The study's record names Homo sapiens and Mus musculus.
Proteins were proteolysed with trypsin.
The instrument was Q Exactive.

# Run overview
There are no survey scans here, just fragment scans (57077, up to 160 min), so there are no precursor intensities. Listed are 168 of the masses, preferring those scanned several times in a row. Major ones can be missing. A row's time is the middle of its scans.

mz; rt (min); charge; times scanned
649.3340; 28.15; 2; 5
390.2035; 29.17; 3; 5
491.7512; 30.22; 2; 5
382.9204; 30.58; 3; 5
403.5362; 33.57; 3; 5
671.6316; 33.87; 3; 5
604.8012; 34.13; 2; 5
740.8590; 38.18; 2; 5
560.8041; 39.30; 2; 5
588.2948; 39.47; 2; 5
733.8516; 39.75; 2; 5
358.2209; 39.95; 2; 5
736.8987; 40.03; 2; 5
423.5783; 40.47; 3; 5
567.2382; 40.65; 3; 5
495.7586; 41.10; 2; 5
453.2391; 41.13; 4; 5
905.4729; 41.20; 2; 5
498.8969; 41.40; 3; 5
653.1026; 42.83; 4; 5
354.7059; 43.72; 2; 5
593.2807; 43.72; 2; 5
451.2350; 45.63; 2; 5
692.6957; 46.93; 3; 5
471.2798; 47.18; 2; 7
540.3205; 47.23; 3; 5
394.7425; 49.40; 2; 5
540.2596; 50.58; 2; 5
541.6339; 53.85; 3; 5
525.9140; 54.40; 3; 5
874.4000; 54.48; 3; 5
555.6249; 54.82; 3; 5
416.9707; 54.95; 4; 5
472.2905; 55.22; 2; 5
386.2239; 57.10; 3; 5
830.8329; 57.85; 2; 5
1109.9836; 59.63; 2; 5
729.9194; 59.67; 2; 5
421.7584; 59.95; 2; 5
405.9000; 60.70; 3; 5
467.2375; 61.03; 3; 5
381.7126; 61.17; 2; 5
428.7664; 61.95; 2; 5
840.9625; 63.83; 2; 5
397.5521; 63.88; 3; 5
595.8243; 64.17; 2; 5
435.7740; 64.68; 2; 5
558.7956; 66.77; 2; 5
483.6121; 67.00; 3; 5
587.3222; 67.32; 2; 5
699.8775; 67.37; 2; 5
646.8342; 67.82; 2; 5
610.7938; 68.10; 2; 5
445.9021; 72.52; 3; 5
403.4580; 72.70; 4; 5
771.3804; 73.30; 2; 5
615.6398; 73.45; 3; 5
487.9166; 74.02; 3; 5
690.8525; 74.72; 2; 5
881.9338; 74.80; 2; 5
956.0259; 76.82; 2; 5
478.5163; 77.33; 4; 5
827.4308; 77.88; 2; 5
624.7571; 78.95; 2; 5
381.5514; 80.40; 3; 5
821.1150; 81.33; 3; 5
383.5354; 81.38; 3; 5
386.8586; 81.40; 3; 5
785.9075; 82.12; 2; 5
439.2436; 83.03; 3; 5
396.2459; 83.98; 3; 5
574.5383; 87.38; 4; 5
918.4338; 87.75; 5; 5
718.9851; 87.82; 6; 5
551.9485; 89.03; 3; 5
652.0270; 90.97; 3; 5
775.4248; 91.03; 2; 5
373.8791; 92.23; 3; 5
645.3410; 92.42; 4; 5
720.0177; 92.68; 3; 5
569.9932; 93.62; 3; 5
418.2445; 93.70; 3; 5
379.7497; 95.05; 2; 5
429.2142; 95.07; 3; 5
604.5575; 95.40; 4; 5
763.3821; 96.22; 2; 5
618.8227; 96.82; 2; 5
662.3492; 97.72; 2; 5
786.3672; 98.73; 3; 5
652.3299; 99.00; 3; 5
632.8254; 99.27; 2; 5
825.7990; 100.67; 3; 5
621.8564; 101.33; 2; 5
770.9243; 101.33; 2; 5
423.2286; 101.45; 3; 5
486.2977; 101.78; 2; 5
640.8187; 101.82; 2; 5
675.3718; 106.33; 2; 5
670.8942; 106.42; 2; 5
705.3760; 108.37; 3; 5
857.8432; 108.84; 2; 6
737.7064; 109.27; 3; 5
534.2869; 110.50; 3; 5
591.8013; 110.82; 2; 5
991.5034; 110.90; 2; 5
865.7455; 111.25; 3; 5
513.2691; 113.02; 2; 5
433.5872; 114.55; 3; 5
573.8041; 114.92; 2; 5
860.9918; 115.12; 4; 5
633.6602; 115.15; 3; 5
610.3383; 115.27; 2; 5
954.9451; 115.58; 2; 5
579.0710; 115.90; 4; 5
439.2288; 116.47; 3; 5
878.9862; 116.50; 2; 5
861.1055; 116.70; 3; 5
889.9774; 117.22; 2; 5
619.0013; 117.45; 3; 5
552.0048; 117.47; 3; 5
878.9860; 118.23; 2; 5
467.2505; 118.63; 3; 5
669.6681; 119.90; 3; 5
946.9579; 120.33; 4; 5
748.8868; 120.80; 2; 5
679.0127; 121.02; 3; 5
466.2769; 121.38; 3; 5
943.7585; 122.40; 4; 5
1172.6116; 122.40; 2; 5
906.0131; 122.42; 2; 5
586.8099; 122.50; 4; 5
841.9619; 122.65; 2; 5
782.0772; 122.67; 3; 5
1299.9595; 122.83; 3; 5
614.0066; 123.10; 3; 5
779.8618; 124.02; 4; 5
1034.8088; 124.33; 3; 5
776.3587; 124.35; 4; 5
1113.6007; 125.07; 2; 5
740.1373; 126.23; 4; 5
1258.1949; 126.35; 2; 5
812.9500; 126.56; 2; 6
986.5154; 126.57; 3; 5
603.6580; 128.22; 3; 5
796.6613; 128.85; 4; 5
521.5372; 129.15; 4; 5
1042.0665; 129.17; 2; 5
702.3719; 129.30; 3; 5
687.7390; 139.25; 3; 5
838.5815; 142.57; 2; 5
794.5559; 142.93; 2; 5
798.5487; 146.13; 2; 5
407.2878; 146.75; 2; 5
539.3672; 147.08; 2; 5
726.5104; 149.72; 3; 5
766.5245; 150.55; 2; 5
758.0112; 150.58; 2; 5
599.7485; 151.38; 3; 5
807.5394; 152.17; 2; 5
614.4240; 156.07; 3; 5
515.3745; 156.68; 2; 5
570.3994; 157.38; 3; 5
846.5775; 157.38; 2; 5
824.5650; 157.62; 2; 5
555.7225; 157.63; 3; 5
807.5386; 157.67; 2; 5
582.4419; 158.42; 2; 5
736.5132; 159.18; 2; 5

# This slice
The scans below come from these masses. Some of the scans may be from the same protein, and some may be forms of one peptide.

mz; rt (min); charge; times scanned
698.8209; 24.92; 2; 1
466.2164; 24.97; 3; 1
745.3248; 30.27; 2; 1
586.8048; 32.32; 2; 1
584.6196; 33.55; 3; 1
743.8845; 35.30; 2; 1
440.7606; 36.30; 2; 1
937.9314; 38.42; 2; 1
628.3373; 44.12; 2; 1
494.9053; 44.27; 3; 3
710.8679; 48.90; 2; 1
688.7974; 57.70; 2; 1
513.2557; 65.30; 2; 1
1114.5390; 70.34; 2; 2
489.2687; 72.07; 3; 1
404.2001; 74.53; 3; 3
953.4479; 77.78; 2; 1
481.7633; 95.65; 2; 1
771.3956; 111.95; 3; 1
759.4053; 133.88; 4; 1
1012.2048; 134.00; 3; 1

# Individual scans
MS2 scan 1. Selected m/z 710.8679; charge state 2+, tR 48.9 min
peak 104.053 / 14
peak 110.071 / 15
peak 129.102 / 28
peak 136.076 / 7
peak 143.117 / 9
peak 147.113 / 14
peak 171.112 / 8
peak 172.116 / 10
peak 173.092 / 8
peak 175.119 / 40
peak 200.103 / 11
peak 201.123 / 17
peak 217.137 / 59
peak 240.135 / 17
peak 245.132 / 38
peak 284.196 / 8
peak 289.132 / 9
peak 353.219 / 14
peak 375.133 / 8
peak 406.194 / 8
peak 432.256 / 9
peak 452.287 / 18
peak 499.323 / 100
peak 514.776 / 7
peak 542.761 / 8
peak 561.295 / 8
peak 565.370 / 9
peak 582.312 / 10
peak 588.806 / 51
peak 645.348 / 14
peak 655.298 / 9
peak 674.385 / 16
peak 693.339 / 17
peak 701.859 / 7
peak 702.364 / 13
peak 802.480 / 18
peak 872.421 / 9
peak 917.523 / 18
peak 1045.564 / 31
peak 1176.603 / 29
Ion assignments:
104.05: imm M
175.12: y1
217.14: a2
245.13: b2
375.13: int. MQD
432.26: y3
499.32: int. KLEK
514.78: y8-NH3++
561.30: y4
588.81: y9++
645.35: y10++
674.39: y5
701.86: parent-H2O++
802.48: y6
1045.56: y8
1176.60: y9
Top candidate: MIMQDKLEKER 0.99

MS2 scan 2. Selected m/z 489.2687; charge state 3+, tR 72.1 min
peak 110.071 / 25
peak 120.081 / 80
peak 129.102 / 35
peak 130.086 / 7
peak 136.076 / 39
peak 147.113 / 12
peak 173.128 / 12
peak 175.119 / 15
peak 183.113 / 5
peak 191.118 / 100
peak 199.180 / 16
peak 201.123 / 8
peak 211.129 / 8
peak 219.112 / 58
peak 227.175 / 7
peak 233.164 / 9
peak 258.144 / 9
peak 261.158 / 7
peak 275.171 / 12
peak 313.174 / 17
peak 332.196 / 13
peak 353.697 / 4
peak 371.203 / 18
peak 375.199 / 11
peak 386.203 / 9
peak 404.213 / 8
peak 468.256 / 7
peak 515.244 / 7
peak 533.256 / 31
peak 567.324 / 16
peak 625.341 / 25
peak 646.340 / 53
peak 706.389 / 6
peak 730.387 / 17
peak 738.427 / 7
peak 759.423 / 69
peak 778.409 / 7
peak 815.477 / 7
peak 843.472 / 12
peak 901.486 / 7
Ion assignments:
120.08: imm F
129.10: y1-H2O
130.09: y1-NH3
147.11: y1
353.70: y6++
371.20: b7-H2O++
706.39: y6
759.42: b7
Top candidate: KGQRTSTFQINGK picked at isotope +1 0.30 / something else 0.70

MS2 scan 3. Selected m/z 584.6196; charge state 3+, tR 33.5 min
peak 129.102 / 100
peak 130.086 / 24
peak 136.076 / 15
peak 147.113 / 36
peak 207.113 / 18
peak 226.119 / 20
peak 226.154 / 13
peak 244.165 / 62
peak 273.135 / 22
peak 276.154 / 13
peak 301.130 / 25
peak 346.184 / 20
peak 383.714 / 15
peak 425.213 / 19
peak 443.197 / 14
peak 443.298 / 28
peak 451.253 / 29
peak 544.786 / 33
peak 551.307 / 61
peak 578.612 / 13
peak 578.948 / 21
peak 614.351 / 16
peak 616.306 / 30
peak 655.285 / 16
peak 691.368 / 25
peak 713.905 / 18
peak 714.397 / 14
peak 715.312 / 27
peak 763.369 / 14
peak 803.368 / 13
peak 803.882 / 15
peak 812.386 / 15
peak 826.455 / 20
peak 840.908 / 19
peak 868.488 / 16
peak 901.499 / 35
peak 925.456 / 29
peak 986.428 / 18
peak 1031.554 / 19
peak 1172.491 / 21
Ion assignments:
129.10: y1-H2O
130.09: y1-NH3
147.11: y1
383.71: y7++
443.30: y4
578.61: parent-H2O+++
578.95: parent-NH3+++
655.29: b12++
803.37: b15++
803.88: y14-NH3++
812.39: y14++
840.91: y15++
986.43: b9
1172.49: b11
Top candidate: AGGDRVWEDGEHPAKK 0.90
Likely co-fragmented peptide: HYQTGQPLPK, 2+, precursor 584.81. Ions: y2 244.17, b2 301.13, b6 715.31, y8 868.49, b8 925.46, y9 1031.55

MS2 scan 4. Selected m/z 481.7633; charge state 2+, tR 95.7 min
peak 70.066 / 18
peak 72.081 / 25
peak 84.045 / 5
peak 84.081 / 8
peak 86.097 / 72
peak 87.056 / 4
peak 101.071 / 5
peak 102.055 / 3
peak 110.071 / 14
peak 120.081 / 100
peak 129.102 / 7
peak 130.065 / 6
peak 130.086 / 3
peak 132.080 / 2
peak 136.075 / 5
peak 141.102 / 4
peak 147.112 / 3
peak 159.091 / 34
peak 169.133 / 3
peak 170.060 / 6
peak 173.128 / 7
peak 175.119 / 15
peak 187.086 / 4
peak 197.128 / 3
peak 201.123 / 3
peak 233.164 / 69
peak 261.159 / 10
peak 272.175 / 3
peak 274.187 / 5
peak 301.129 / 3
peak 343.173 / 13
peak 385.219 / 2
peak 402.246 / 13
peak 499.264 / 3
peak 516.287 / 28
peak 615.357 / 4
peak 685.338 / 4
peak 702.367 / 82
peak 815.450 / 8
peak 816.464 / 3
Ion assignments:
72.08: imm V
84.05: imm Q-NH3
86.10: imm L/I
87.06: imm N
101.07: imm Q
120.08: imm F
159.09: imm W
175.12: y1
233.16: a2
261.16: b2
274.19: y2
301.13: int. WN
343.17: y5-NH3++
385.22: y3-NH3
402.25: y3
499.26: y4-NH3
516.29: y4
685.34: y5-NH3
702.37: y5
815.45: y6
Top candidate: FLWNQVR 0.99

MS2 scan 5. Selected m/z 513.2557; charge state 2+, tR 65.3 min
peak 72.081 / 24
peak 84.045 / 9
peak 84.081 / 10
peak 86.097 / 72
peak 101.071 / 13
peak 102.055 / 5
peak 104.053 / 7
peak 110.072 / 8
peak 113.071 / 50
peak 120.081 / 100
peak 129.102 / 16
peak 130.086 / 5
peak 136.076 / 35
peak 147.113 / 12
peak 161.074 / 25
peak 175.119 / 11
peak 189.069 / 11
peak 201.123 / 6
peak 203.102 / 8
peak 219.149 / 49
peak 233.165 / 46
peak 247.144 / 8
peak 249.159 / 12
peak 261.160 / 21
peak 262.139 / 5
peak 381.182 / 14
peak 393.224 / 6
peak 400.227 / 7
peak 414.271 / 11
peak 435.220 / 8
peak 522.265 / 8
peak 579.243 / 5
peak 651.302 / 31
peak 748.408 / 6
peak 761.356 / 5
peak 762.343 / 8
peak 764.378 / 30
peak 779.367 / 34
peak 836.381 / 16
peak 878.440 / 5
Ion assignments:
72.08: imm V
84.05: imm E-H2O
101.07: imm Q
102.06: imm E
120.08: imm F
175.12: y1
219.15: a2
247.14: b2
381.18: y6-H2O++
393.22: y3
522.27: y4
651.30: y5
761.36: y6-H2O
762.34: y6-NH3
779.37: y6
878.44: y7
Top candidate: FVQEEAFR 0.99

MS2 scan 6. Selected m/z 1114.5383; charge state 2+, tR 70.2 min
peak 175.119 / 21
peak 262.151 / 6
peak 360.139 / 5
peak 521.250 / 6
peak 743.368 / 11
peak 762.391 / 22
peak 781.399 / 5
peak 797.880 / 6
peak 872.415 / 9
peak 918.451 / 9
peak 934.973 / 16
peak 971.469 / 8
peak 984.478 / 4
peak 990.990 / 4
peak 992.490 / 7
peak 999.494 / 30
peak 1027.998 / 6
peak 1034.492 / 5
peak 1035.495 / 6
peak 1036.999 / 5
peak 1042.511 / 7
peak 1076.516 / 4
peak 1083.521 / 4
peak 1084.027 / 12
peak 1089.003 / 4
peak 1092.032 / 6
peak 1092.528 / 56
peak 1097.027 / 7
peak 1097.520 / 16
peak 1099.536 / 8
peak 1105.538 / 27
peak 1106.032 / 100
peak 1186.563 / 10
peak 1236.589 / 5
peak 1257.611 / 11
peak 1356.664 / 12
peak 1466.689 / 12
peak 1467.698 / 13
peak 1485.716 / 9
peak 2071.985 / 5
Ion assignments:
175.12: y1
262.15: y2
360.14: b3
521.25: y4
743.37: b6
762.39: y6
797.88: b14++
872.42: b7
918.45: b16++
934.97: y16++
971.47: b8
990.99: y17-NH3++
992.49: y8
999.49: y17++
1042.51: b9
1099.54: b10
1105.54: parent-H2O++
1106.03: parent-NH3++
1186.56: y10
1236.59: b11
1257.61: y11
1356.66: y12
1466.69: b13
1467.70: y13-H2O
1485.72: y13
Top candidate: TEELNREVAGHTEQLQMSR 0.99

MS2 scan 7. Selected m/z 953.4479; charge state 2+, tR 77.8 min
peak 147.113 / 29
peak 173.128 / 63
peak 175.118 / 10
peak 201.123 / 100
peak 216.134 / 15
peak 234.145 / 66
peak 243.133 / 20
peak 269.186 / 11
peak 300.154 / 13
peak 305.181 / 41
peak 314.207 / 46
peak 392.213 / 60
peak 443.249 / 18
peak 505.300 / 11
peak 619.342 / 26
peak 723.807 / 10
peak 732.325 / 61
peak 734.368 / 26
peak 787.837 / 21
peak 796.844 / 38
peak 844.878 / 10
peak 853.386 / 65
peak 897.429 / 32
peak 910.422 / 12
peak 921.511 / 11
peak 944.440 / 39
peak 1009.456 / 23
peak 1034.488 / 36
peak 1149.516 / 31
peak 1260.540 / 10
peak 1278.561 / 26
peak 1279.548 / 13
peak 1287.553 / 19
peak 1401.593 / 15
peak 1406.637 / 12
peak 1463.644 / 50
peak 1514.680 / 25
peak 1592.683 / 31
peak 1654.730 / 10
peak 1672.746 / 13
Ion assignments:
147.11: y1
173.13: a2
201.12: b2
216.13: y2-H2O
234.15: y2
243.13: int. LE
300.15: int. LEG
305.18: y3
314.21: b3
392.21: y4
443.25: b4
505.30: y5
619.34: y6
723.81: y13-NH3++
732.33: y13++
734.37: y7
787.84: y14-H2O++
796.84: y14++
844.88: y15-NH3++
853.39: y15++
897.43: y8
944.44: parent-H2O++
1009.46: b9
1034.49: y9
1149.52: y10
1260.54: y11-H2O
1278.56: y11
1287.55: b11
1401.59: b12
1463.64: y13
1514.68: b13
1592.68: y14
1654.73: b15-H2O
1672.75: b15
Top candidate: SLLEGQEDHYN[Deamidated]NLSASK 0.99

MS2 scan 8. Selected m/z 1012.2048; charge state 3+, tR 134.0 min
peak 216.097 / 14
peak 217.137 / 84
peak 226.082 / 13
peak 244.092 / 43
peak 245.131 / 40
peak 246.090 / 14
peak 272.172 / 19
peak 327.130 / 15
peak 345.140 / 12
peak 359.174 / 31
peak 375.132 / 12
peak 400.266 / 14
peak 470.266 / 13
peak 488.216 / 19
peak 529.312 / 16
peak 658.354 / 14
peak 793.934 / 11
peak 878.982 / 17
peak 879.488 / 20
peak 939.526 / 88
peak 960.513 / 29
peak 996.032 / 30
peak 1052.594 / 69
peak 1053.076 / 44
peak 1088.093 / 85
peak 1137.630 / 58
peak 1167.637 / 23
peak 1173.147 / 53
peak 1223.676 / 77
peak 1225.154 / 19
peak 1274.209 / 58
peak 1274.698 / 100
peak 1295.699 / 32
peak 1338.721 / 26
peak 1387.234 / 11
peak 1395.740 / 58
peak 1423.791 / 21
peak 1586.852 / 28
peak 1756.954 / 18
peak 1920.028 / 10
Ion assignments:
216.10: int. NE-CO
217.14: a2
226.08: int. NE-H2O
244.09: int. NE
245.13: b2
246.09: int. MN
272.17: y2
327.13: int. NET-H2O
345.14: int. NET
359.17: b3
375.13: int. MNE
400.27: y3
470.27: y8++
488.22: b4
529.31: y4
658.35: y5
793.93: y13++
878.98: y15++
879.49: y15++ iso1
939.53: y8
960.51: y16++
996.03: y17++
1052.59: y9
1088.09: y19++
1137.63: y20++
1167.64: y10
1173.15: y21++
1223.68: y22++
1274.21: y23++
1295.70: y11
1338.72: y24++
1387.23: y25-NH3++
1395.74: y25++
1423.79: y12
1586.85: y13
1756.95: y15
1920.03: y16
Top candidate: LMNETTAVALAYGIYKQDLPALEEKPR 0.99

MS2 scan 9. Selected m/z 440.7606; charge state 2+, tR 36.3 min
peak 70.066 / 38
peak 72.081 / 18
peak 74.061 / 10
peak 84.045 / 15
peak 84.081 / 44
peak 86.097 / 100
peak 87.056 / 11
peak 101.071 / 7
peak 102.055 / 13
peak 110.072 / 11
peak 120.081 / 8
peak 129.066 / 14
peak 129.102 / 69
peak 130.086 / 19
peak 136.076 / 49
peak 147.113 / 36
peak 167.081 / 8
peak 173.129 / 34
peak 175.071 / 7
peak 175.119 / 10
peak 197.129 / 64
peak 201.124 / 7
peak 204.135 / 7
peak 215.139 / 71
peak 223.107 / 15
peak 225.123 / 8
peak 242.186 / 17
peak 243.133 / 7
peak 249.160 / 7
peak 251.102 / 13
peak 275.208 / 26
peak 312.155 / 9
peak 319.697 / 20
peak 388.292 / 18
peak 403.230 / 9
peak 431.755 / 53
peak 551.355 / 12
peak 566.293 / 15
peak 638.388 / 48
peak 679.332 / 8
Ion assignments:
84.05: imm E-H2O
84.08: imm K-NH3
86.10: imm L/I
102.06: a1
129.10: y1-H2O
130.09: y1-NH3
136.08: imm Y
147.11: y1
173.13: int. IS-CO
201.12: int. IS
215.14: a2
223.11: int. SY-CO
225.12: b2-H2O
242.19: int. LK
243.13: b2
251.10: int. SY
275.21: y2
312.16: b3-H2O
319.70: y5++
388.29: y3
431.76: parent-H2O++
551.36: y4
638.39: y5
Top candidate: EISYLKK 0.85 / something else 0.15

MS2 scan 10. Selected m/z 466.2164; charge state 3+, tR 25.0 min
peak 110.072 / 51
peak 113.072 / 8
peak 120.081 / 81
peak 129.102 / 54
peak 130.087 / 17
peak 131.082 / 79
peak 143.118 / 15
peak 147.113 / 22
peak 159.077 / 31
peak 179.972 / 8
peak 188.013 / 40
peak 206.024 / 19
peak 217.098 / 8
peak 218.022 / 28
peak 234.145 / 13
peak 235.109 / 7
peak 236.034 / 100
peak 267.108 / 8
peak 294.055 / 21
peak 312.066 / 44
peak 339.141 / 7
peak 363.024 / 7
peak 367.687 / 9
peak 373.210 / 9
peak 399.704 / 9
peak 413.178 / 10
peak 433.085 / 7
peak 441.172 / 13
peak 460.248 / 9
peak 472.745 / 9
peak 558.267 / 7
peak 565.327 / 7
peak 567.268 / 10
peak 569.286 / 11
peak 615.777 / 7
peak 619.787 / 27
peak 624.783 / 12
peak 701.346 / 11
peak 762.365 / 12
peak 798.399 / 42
Ion assignments:
110.07: imm H
129.10: y1-H2O
130.09: y1-NH3
131.08: a2
147.11: y1
159.08: b2
217.10: y4-NH3++
234.15: y2
399.70: y8++
441.17: int. SSEH
567.27: y11-H2O++
619.79: y12++
701.35: y7
798.40: y8
Top candidate: SASSEHPPGPSESK 0.90

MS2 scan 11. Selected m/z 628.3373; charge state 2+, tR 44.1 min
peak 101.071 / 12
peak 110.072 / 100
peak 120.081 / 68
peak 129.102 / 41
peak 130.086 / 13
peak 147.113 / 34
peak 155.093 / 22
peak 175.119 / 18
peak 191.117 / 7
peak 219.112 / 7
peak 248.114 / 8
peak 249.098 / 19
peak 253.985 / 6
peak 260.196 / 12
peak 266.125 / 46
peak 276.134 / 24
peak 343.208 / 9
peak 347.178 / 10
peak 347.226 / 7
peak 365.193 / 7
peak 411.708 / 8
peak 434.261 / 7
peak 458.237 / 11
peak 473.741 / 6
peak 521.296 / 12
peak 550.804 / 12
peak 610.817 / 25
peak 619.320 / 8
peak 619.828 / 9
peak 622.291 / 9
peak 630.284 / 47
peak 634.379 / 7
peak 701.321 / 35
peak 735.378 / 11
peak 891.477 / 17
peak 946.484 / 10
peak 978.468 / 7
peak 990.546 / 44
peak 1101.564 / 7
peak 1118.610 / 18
Ion assignments:
101.07: imm Q
110.07: imm H
129.10: y1-H2O
130.09: y1-NH3
147.11: y1
248.11: b2-H2O
249.10: b2-NH3
260.20: y2
266.13: b2
347.18: b3-H2O
347.23: y3
365.19: b3
411.71: b7++
434.26: y4
521.30: y5
550.80: y10-H2O++
619.83: parent-NH3++
622.29: b5
634.38: y6
735.38: b6
891.48: y8
978.47: b9-H2O
990.55: y9
1118.61: y10
Top candidate: HQVEQLSSSLK 0.99

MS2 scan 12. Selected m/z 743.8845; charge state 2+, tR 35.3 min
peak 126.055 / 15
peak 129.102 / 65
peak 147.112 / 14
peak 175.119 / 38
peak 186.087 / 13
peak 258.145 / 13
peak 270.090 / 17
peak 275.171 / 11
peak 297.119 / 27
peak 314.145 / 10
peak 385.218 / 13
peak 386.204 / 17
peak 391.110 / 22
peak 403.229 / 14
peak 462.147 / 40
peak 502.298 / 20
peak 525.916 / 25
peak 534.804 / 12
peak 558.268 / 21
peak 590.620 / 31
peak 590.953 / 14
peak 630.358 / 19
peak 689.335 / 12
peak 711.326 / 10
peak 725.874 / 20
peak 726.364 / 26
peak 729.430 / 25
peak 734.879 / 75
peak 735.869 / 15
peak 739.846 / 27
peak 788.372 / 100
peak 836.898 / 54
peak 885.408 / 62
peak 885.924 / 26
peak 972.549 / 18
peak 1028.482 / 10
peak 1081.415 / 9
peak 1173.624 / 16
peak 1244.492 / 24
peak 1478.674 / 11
Ion assignments:
129.10: y1-H2O
147.11: y1
186.09: b2
258.15: y2-NH3
275.17: y2
297.12: b3-NH3
314.15: b3
385.22: y3-H2O
386.20: y3-NH3
403.23: y3
502.30: y4
630.36: y5
729.43: y6
734.88: parent-H2O++
972.55: y9
1173.62: y11
Top candidate: QGQSNSGVVQVQQK 0.99

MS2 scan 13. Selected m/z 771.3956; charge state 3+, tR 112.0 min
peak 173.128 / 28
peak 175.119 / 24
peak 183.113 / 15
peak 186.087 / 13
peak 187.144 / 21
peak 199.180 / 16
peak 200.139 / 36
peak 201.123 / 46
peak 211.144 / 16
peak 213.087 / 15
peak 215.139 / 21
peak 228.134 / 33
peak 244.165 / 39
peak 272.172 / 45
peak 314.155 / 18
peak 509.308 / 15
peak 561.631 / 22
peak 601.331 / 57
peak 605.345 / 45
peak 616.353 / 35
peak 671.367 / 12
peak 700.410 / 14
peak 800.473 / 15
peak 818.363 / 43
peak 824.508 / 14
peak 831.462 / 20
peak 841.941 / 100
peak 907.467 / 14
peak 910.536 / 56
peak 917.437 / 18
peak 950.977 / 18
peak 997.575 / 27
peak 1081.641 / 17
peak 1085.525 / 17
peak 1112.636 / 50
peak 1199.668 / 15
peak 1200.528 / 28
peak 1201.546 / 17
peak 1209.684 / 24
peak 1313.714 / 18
Ion assignments:
175.12: y1
601.33: y5
910.54: y8
997.58: y9
Top candidate: QLMNQSQNEELSPLVPVETR 0.90
Likely co-fragmented peptide: NLNSPALLEDSVIR, 2+, precursor 770.92. Ions: b2 228.13, y7 831.46, y10 1112.64, y11 1199.67, y12 1313.71

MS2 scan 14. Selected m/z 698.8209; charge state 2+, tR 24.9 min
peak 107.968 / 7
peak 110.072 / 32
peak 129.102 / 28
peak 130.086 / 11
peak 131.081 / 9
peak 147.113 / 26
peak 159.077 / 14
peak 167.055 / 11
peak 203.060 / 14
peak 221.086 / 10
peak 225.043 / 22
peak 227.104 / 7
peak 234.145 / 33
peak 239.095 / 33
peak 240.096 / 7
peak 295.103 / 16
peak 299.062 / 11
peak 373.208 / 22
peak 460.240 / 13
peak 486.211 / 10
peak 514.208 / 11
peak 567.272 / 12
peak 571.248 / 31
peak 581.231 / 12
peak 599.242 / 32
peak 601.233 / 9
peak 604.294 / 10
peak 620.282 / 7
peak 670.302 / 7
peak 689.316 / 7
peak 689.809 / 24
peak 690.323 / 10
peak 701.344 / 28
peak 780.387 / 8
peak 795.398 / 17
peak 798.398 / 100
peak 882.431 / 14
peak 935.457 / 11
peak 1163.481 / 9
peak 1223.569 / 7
Same neutral mass as scan 10, at another charge and at about the same time. Recurring here: that scan's b2, y1, y2, y7 and y8.
Ion assignments:
110.07: imm H
129.10: y1-H2O
130.09: y1-NH3
131.08: a2
147.11: y1
159.08: b2
234.15: y2
571.25: a6
581.23: b6-H2O
599.24: b6
604.29: y6
689.81: parent-H2O++
701.34: y7
780.39: y8-H2O
798.40: y8
935.46: y9
Top candidate: SASSEHPPGPSESK 0.99

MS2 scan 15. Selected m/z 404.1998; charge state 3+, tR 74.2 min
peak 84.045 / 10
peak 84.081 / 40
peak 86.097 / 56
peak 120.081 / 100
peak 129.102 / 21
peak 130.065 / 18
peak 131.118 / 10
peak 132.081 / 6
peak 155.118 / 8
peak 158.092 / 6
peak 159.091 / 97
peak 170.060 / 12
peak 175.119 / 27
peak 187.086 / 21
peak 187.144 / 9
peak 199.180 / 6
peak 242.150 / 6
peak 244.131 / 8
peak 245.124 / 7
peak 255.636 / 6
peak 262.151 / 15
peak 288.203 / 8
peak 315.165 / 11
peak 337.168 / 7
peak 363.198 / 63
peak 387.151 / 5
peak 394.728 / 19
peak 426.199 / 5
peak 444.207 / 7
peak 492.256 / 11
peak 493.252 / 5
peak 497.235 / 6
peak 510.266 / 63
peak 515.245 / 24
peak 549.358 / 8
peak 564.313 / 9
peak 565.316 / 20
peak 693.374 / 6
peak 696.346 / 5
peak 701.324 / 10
Ion assignments:
84.05: imm E-H2O
84.08: imm K-NH3
120.08: imm F
158.09: y1-NH3
159.09: imm W
175.12: y1
244.13: b2
245.12: y2-NH3
255.64: y4++
262.15: y2
315.17: b3
363.20: y3
387.15: int. DAEA
426.20: b4-H2O
444.21: b4
492.26: y4-H2O
497.24: b5-H2O
510.27: y4
515.25: b5
696.35: y5
701.32: b6
Top candidate: KDAEAWFTSR 0.99

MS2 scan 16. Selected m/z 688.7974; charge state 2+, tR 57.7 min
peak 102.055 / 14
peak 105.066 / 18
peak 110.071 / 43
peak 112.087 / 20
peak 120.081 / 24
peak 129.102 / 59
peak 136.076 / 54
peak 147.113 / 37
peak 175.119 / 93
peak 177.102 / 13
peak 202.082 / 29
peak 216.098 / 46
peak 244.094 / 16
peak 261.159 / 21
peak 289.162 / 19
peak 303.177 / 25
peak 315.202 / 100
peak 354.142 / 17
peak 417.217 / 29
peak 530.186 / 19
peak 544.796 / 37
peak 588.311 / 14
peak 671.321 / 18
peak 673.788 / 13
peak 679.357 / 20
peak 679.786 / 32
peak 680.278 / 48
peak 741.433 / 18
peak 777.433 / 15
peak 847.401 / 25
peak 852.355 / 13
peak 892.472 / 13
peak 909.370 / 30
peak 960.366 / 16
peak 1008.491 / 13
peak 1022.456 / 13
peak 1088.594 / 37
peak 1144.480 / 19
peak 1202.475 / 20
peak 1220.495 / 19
Ion assignments:
102.06: imm E
112.09: imm R-NH3
136.08: imm Y
175.12: y1
216.10: b2
289.16: y2
417.22: y3
530.19: b4
679.79: parent-H2O++
680.28: parent-NH3++
847.40: y7
960.37: b8
1144.48: y9-NH3
1202.48: b10
Top candidate: SQYEVMAEQNR with a sodium ion in place of a proton (+21.982 Da) (unlocalised) 0.90

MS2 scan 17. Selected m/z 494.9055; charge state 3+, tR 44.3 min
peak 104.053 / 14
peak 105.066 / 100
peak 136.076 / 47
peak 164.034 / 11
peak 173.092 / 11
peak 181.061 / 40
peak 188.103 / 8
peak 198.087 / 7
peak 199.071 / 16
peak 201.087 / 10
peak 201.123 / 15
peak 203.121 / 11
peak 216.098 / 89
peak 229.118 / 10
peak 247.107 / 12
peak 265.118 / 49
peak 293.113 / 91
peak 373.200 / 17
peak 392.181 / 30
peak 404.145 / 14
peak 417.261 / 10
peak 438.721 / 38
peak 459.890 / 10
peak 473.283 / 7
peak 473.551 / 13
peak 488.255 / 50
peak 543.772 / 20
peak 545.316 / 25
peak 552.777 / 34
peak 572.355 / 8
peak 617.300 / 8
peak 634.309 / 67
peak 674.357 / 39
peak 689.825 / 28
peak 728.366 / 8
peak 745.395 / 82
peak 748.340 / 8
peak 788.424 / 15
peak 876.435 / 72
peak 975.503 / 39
Ion assignments:
104.05: imm M
136.08: imm Y
173.09: int. AE-CO
188.10: a2
198.09: b2-H2O
199.07: b2-NH3
201.09: int. AE
201.12: int. EV-CO
216.10: b2
229.12: int. EV
265.12: int. YE-CO
293.11: int. YE
373.20: y6++
392.18: int. YEV
417.26: y3
438.72: y7++
488.26: y8++
543.77: y9-H2O++
545.32: y4
552.78: y9++
634.31: y10++
674.36: y5
689.83: y11-NH3++
728.37: y6-NH3
745.40: y6
876.44: y7
975.50: y8
Top candidate: SQYEVMAEQNRK 0.99

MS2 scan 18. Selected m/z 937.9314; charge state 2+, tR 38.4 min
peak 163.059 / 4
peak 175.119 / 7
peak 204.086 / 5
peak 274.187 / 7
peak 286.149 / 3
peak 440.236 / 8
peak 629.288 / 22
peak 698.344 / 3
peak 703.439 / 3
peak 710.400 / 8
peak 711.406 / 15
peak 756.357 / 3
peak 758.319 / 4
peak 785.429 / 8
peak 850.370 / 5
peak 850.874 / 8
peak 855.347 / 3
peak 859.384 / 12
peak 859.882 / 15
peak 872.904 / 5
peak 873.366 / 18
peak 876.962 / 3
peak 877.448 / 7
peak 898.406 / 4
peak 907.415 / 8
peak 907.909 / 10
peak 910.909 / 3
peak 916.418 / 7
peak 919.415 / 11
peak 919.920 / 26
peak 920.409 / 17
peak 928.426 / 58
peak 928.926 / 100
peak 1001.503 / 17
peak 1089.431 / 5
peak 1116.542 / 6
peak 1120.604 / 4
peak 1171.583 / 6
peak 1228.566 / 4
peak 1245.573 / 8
Ion assignments:
175.12: y1
274.19: y2
286.15: b2
629.29: b5
758.32: b6
785.43: y6
850.37: b14++
850.87: b14++ iso1
855.35: b7-H2O
872.90: y14++
873.37: b7
928.43: parent-H2O++
928.93: parent-NH3++
1001.50: y8
1089.43: b9
1116.54: y9
1228.57: y10-NH3
1245.57: y10
Top candidate: EREVDEDSEPEREVR picked at isotope +1 0.99

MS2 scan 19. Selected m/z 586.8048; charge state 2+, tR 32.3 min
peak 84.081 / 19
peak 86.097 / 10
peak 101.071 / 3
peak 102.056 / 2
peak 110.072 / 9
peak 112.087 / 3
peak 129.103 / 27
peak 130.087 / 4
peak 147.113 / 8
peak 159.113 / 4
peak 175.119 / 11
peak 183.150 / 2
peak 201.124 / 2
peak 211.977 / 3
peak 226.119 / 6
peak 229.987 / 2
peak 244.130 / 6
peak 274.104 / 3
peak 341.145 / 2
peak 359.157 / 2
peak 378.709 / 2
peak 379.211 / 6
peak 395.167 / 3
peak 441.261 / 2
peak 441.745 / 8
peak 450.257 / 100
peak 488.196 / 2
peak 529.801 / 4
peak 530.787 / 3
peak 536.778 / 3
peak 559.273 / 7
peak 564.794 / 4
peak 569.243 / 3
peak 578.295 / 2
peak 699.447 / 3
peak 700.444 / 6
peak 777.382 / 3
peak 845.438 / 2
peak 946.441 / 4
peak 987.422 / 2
Ion assignments: nothing assigned
Top candidate: no peptide assigned

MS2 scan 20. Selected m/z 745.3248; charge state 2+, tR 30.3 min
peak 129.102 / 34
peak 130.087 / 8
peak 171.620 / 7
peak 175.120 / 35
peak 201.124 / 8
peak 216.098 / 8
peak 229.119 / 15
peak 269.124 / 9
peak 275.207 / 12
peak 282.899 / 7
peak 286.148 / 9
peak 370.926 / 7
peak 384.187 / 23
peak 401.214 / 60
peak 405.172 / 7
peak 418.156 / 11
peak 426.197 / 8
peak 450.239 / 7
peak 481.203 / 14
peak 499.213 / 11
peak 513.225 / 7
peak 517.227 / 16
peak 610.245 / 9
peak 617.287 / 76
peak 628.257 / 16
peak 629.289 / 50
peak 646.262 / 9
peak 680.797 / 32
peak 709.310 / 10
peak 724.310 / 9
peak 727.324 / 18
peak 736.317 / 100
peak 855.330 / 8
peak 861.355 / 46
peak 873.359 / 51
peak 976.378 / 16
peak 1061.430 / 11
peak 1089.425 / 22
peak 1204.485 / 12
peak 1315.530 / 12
Ion assignments:
175.12: y1
201.12: int. EV-CO
229.12: int. EV
269.12: b2-NH3
286.15: b2
384.19: y3-NH3
401.21: y3
513.23: y4-NH3
617.29: y5
629.29: b5
680.80: y11++
736.32: parent-H2O++
861.36: y7
873.36: b7
976.38: y8
1061.43: a9
1089.43: b9
1204.49: y10
1315.53: b11
Top candidate: EREVDEDSEPER 0.99

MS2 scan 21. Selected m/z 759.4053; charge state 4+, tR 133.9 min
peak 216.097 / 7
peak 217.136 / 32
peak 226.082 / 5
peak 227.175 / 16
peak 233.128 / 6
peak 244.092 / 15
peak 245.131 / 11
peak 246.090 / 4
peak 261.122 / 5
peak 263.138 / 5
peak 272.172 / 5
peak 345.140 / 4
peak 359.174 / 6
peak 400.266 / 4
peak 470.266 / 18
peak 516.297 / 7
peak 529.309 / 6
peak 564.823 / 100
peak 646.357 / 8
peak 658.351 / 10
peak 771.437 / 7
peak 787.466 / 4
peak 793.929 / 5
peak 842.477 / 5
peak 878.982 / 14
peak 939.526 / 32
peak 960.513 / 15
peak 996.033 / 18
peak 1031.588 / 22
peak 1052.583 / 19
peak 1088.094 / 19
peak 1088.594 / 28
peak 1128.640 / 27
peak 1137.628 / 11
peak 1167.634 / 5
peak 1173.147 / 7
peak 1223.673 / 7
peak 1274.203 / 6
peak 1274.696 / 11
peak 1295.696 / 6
The same neutral mass as scan 8, in a different charge state and at about the same time. Recurring here: that scan's y15++, y16++, y17++, y19++, y20++, y21++, y22++ and y23++.
Ion assignments:
216.10: int. NE-CO
217.14: a2
226.08: int. NE-H2O
244.09: int. NE
245.13: b2
246.09: int. MN
272.17: y2
345.14: int. NET
359.17: b3
400.27: y3
470.27: y8++
529.31: y4
658.35: y5
771.44: y6
793.93: y13++
842.48: y7
878.98: y15++
939.53: y8
960.51: y16++
996.03: y17++
1052.58: y18++
1088.09: y19++
1088.59: y19++ iso1
1137.63: y20++
1167.63: y10
1173.15: y21++
1223.67: y22++
1274.20: y23++
1274.70: y23++ iso1
1295.70: y11
Top candidate: LMNETTAVALAYGIYKQDLPALEEKPR 0.99

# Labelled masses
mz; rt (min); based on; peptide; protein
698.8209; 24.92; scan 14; SASSEHPPGPSESK; PLEKHA1
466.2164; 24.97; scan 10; SASSEHPPGPSESK; PLEKHA1
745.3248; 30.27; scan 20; EREVDEDSEPER; USP39
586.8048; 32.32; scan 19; unknown; -
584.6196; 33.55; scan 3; AGGDRVWEDGEHPAKK; PUS1
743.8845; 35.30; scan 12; QGQSNSGVVQVQQK; BPTF
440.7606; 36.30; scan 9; EISYLKK; -
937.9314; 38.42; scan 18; EREVDEDSEPEREVR picked at isotope +1; USP39
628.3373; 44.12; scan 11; HQVEQLSSSLK; NUMA1
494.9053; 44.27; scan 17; SQYEVMAEQNRK; KRT19 (or a close relative)
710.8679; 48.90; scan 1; MIMQDKLEKER; HSPA4 (or a close relative)
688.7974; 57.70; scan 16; SQYEVMAEQNR, carrying a sodium ion in place of a proton (+21.982 Da) at an undetermined site; KRT19 (or a close relative)
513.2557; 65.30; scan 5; FVQEEAFR; CEP97
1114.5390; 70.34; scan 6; TEELNREVAGHTEQLQMSR; KRT19 (or a close relative)
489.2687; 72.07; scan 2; KGQRTSTFQINGK picked at isotope +1 (only a guess); BPTF, if the peptide is right
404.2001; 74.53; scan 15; KDAEAWFTSR; KRT19 (or a close relative)
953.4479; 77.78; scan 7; SLLEGQEDHYN[Deamidated]NLSASK; KRT19 (or a close relative)
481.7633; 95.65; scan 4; FLWNQVR; CEP97
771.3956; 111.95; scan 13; QLMNQSQNEELSPLVPVETR; CEP97
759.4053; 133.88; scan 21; LMNETTAVALAYGIYKQDLPALEEKPR; HSPA4
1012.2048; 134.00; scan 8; LMNETTAVALAYGIYKQDLPALEEKPR; HSPA4

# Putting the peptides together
- Scans 1, 8 and 21: 2 peptides of Heat shock 70 kDa protein 4 (HSPA4, P34932). These scans cover residues 170-196 and 604-614 of its 840 residues. 1 of the peptides could also come from a close relative.
- Scans 4, 5 and 13: 3 peptides of Centrosomal protein of 97 kDa (CEP97, Q8IW35). These scans cover residues 303-322 and 619-633 of its 865 residues.
- Scans 6, 7, 15, 16 and 17: 5 peptides of Keratin, type I cytoskeletal 19 (KRT19, P08727). These scans cover residues 254-293 and 382-398 of its 400 residues.
- Scans 18 and 20: 2 peptides of Ubiquitin carboxyl-terminal hydrolase 39 (USP39, Q53GS9). These scans cover residues 75-89 of its 565 residues.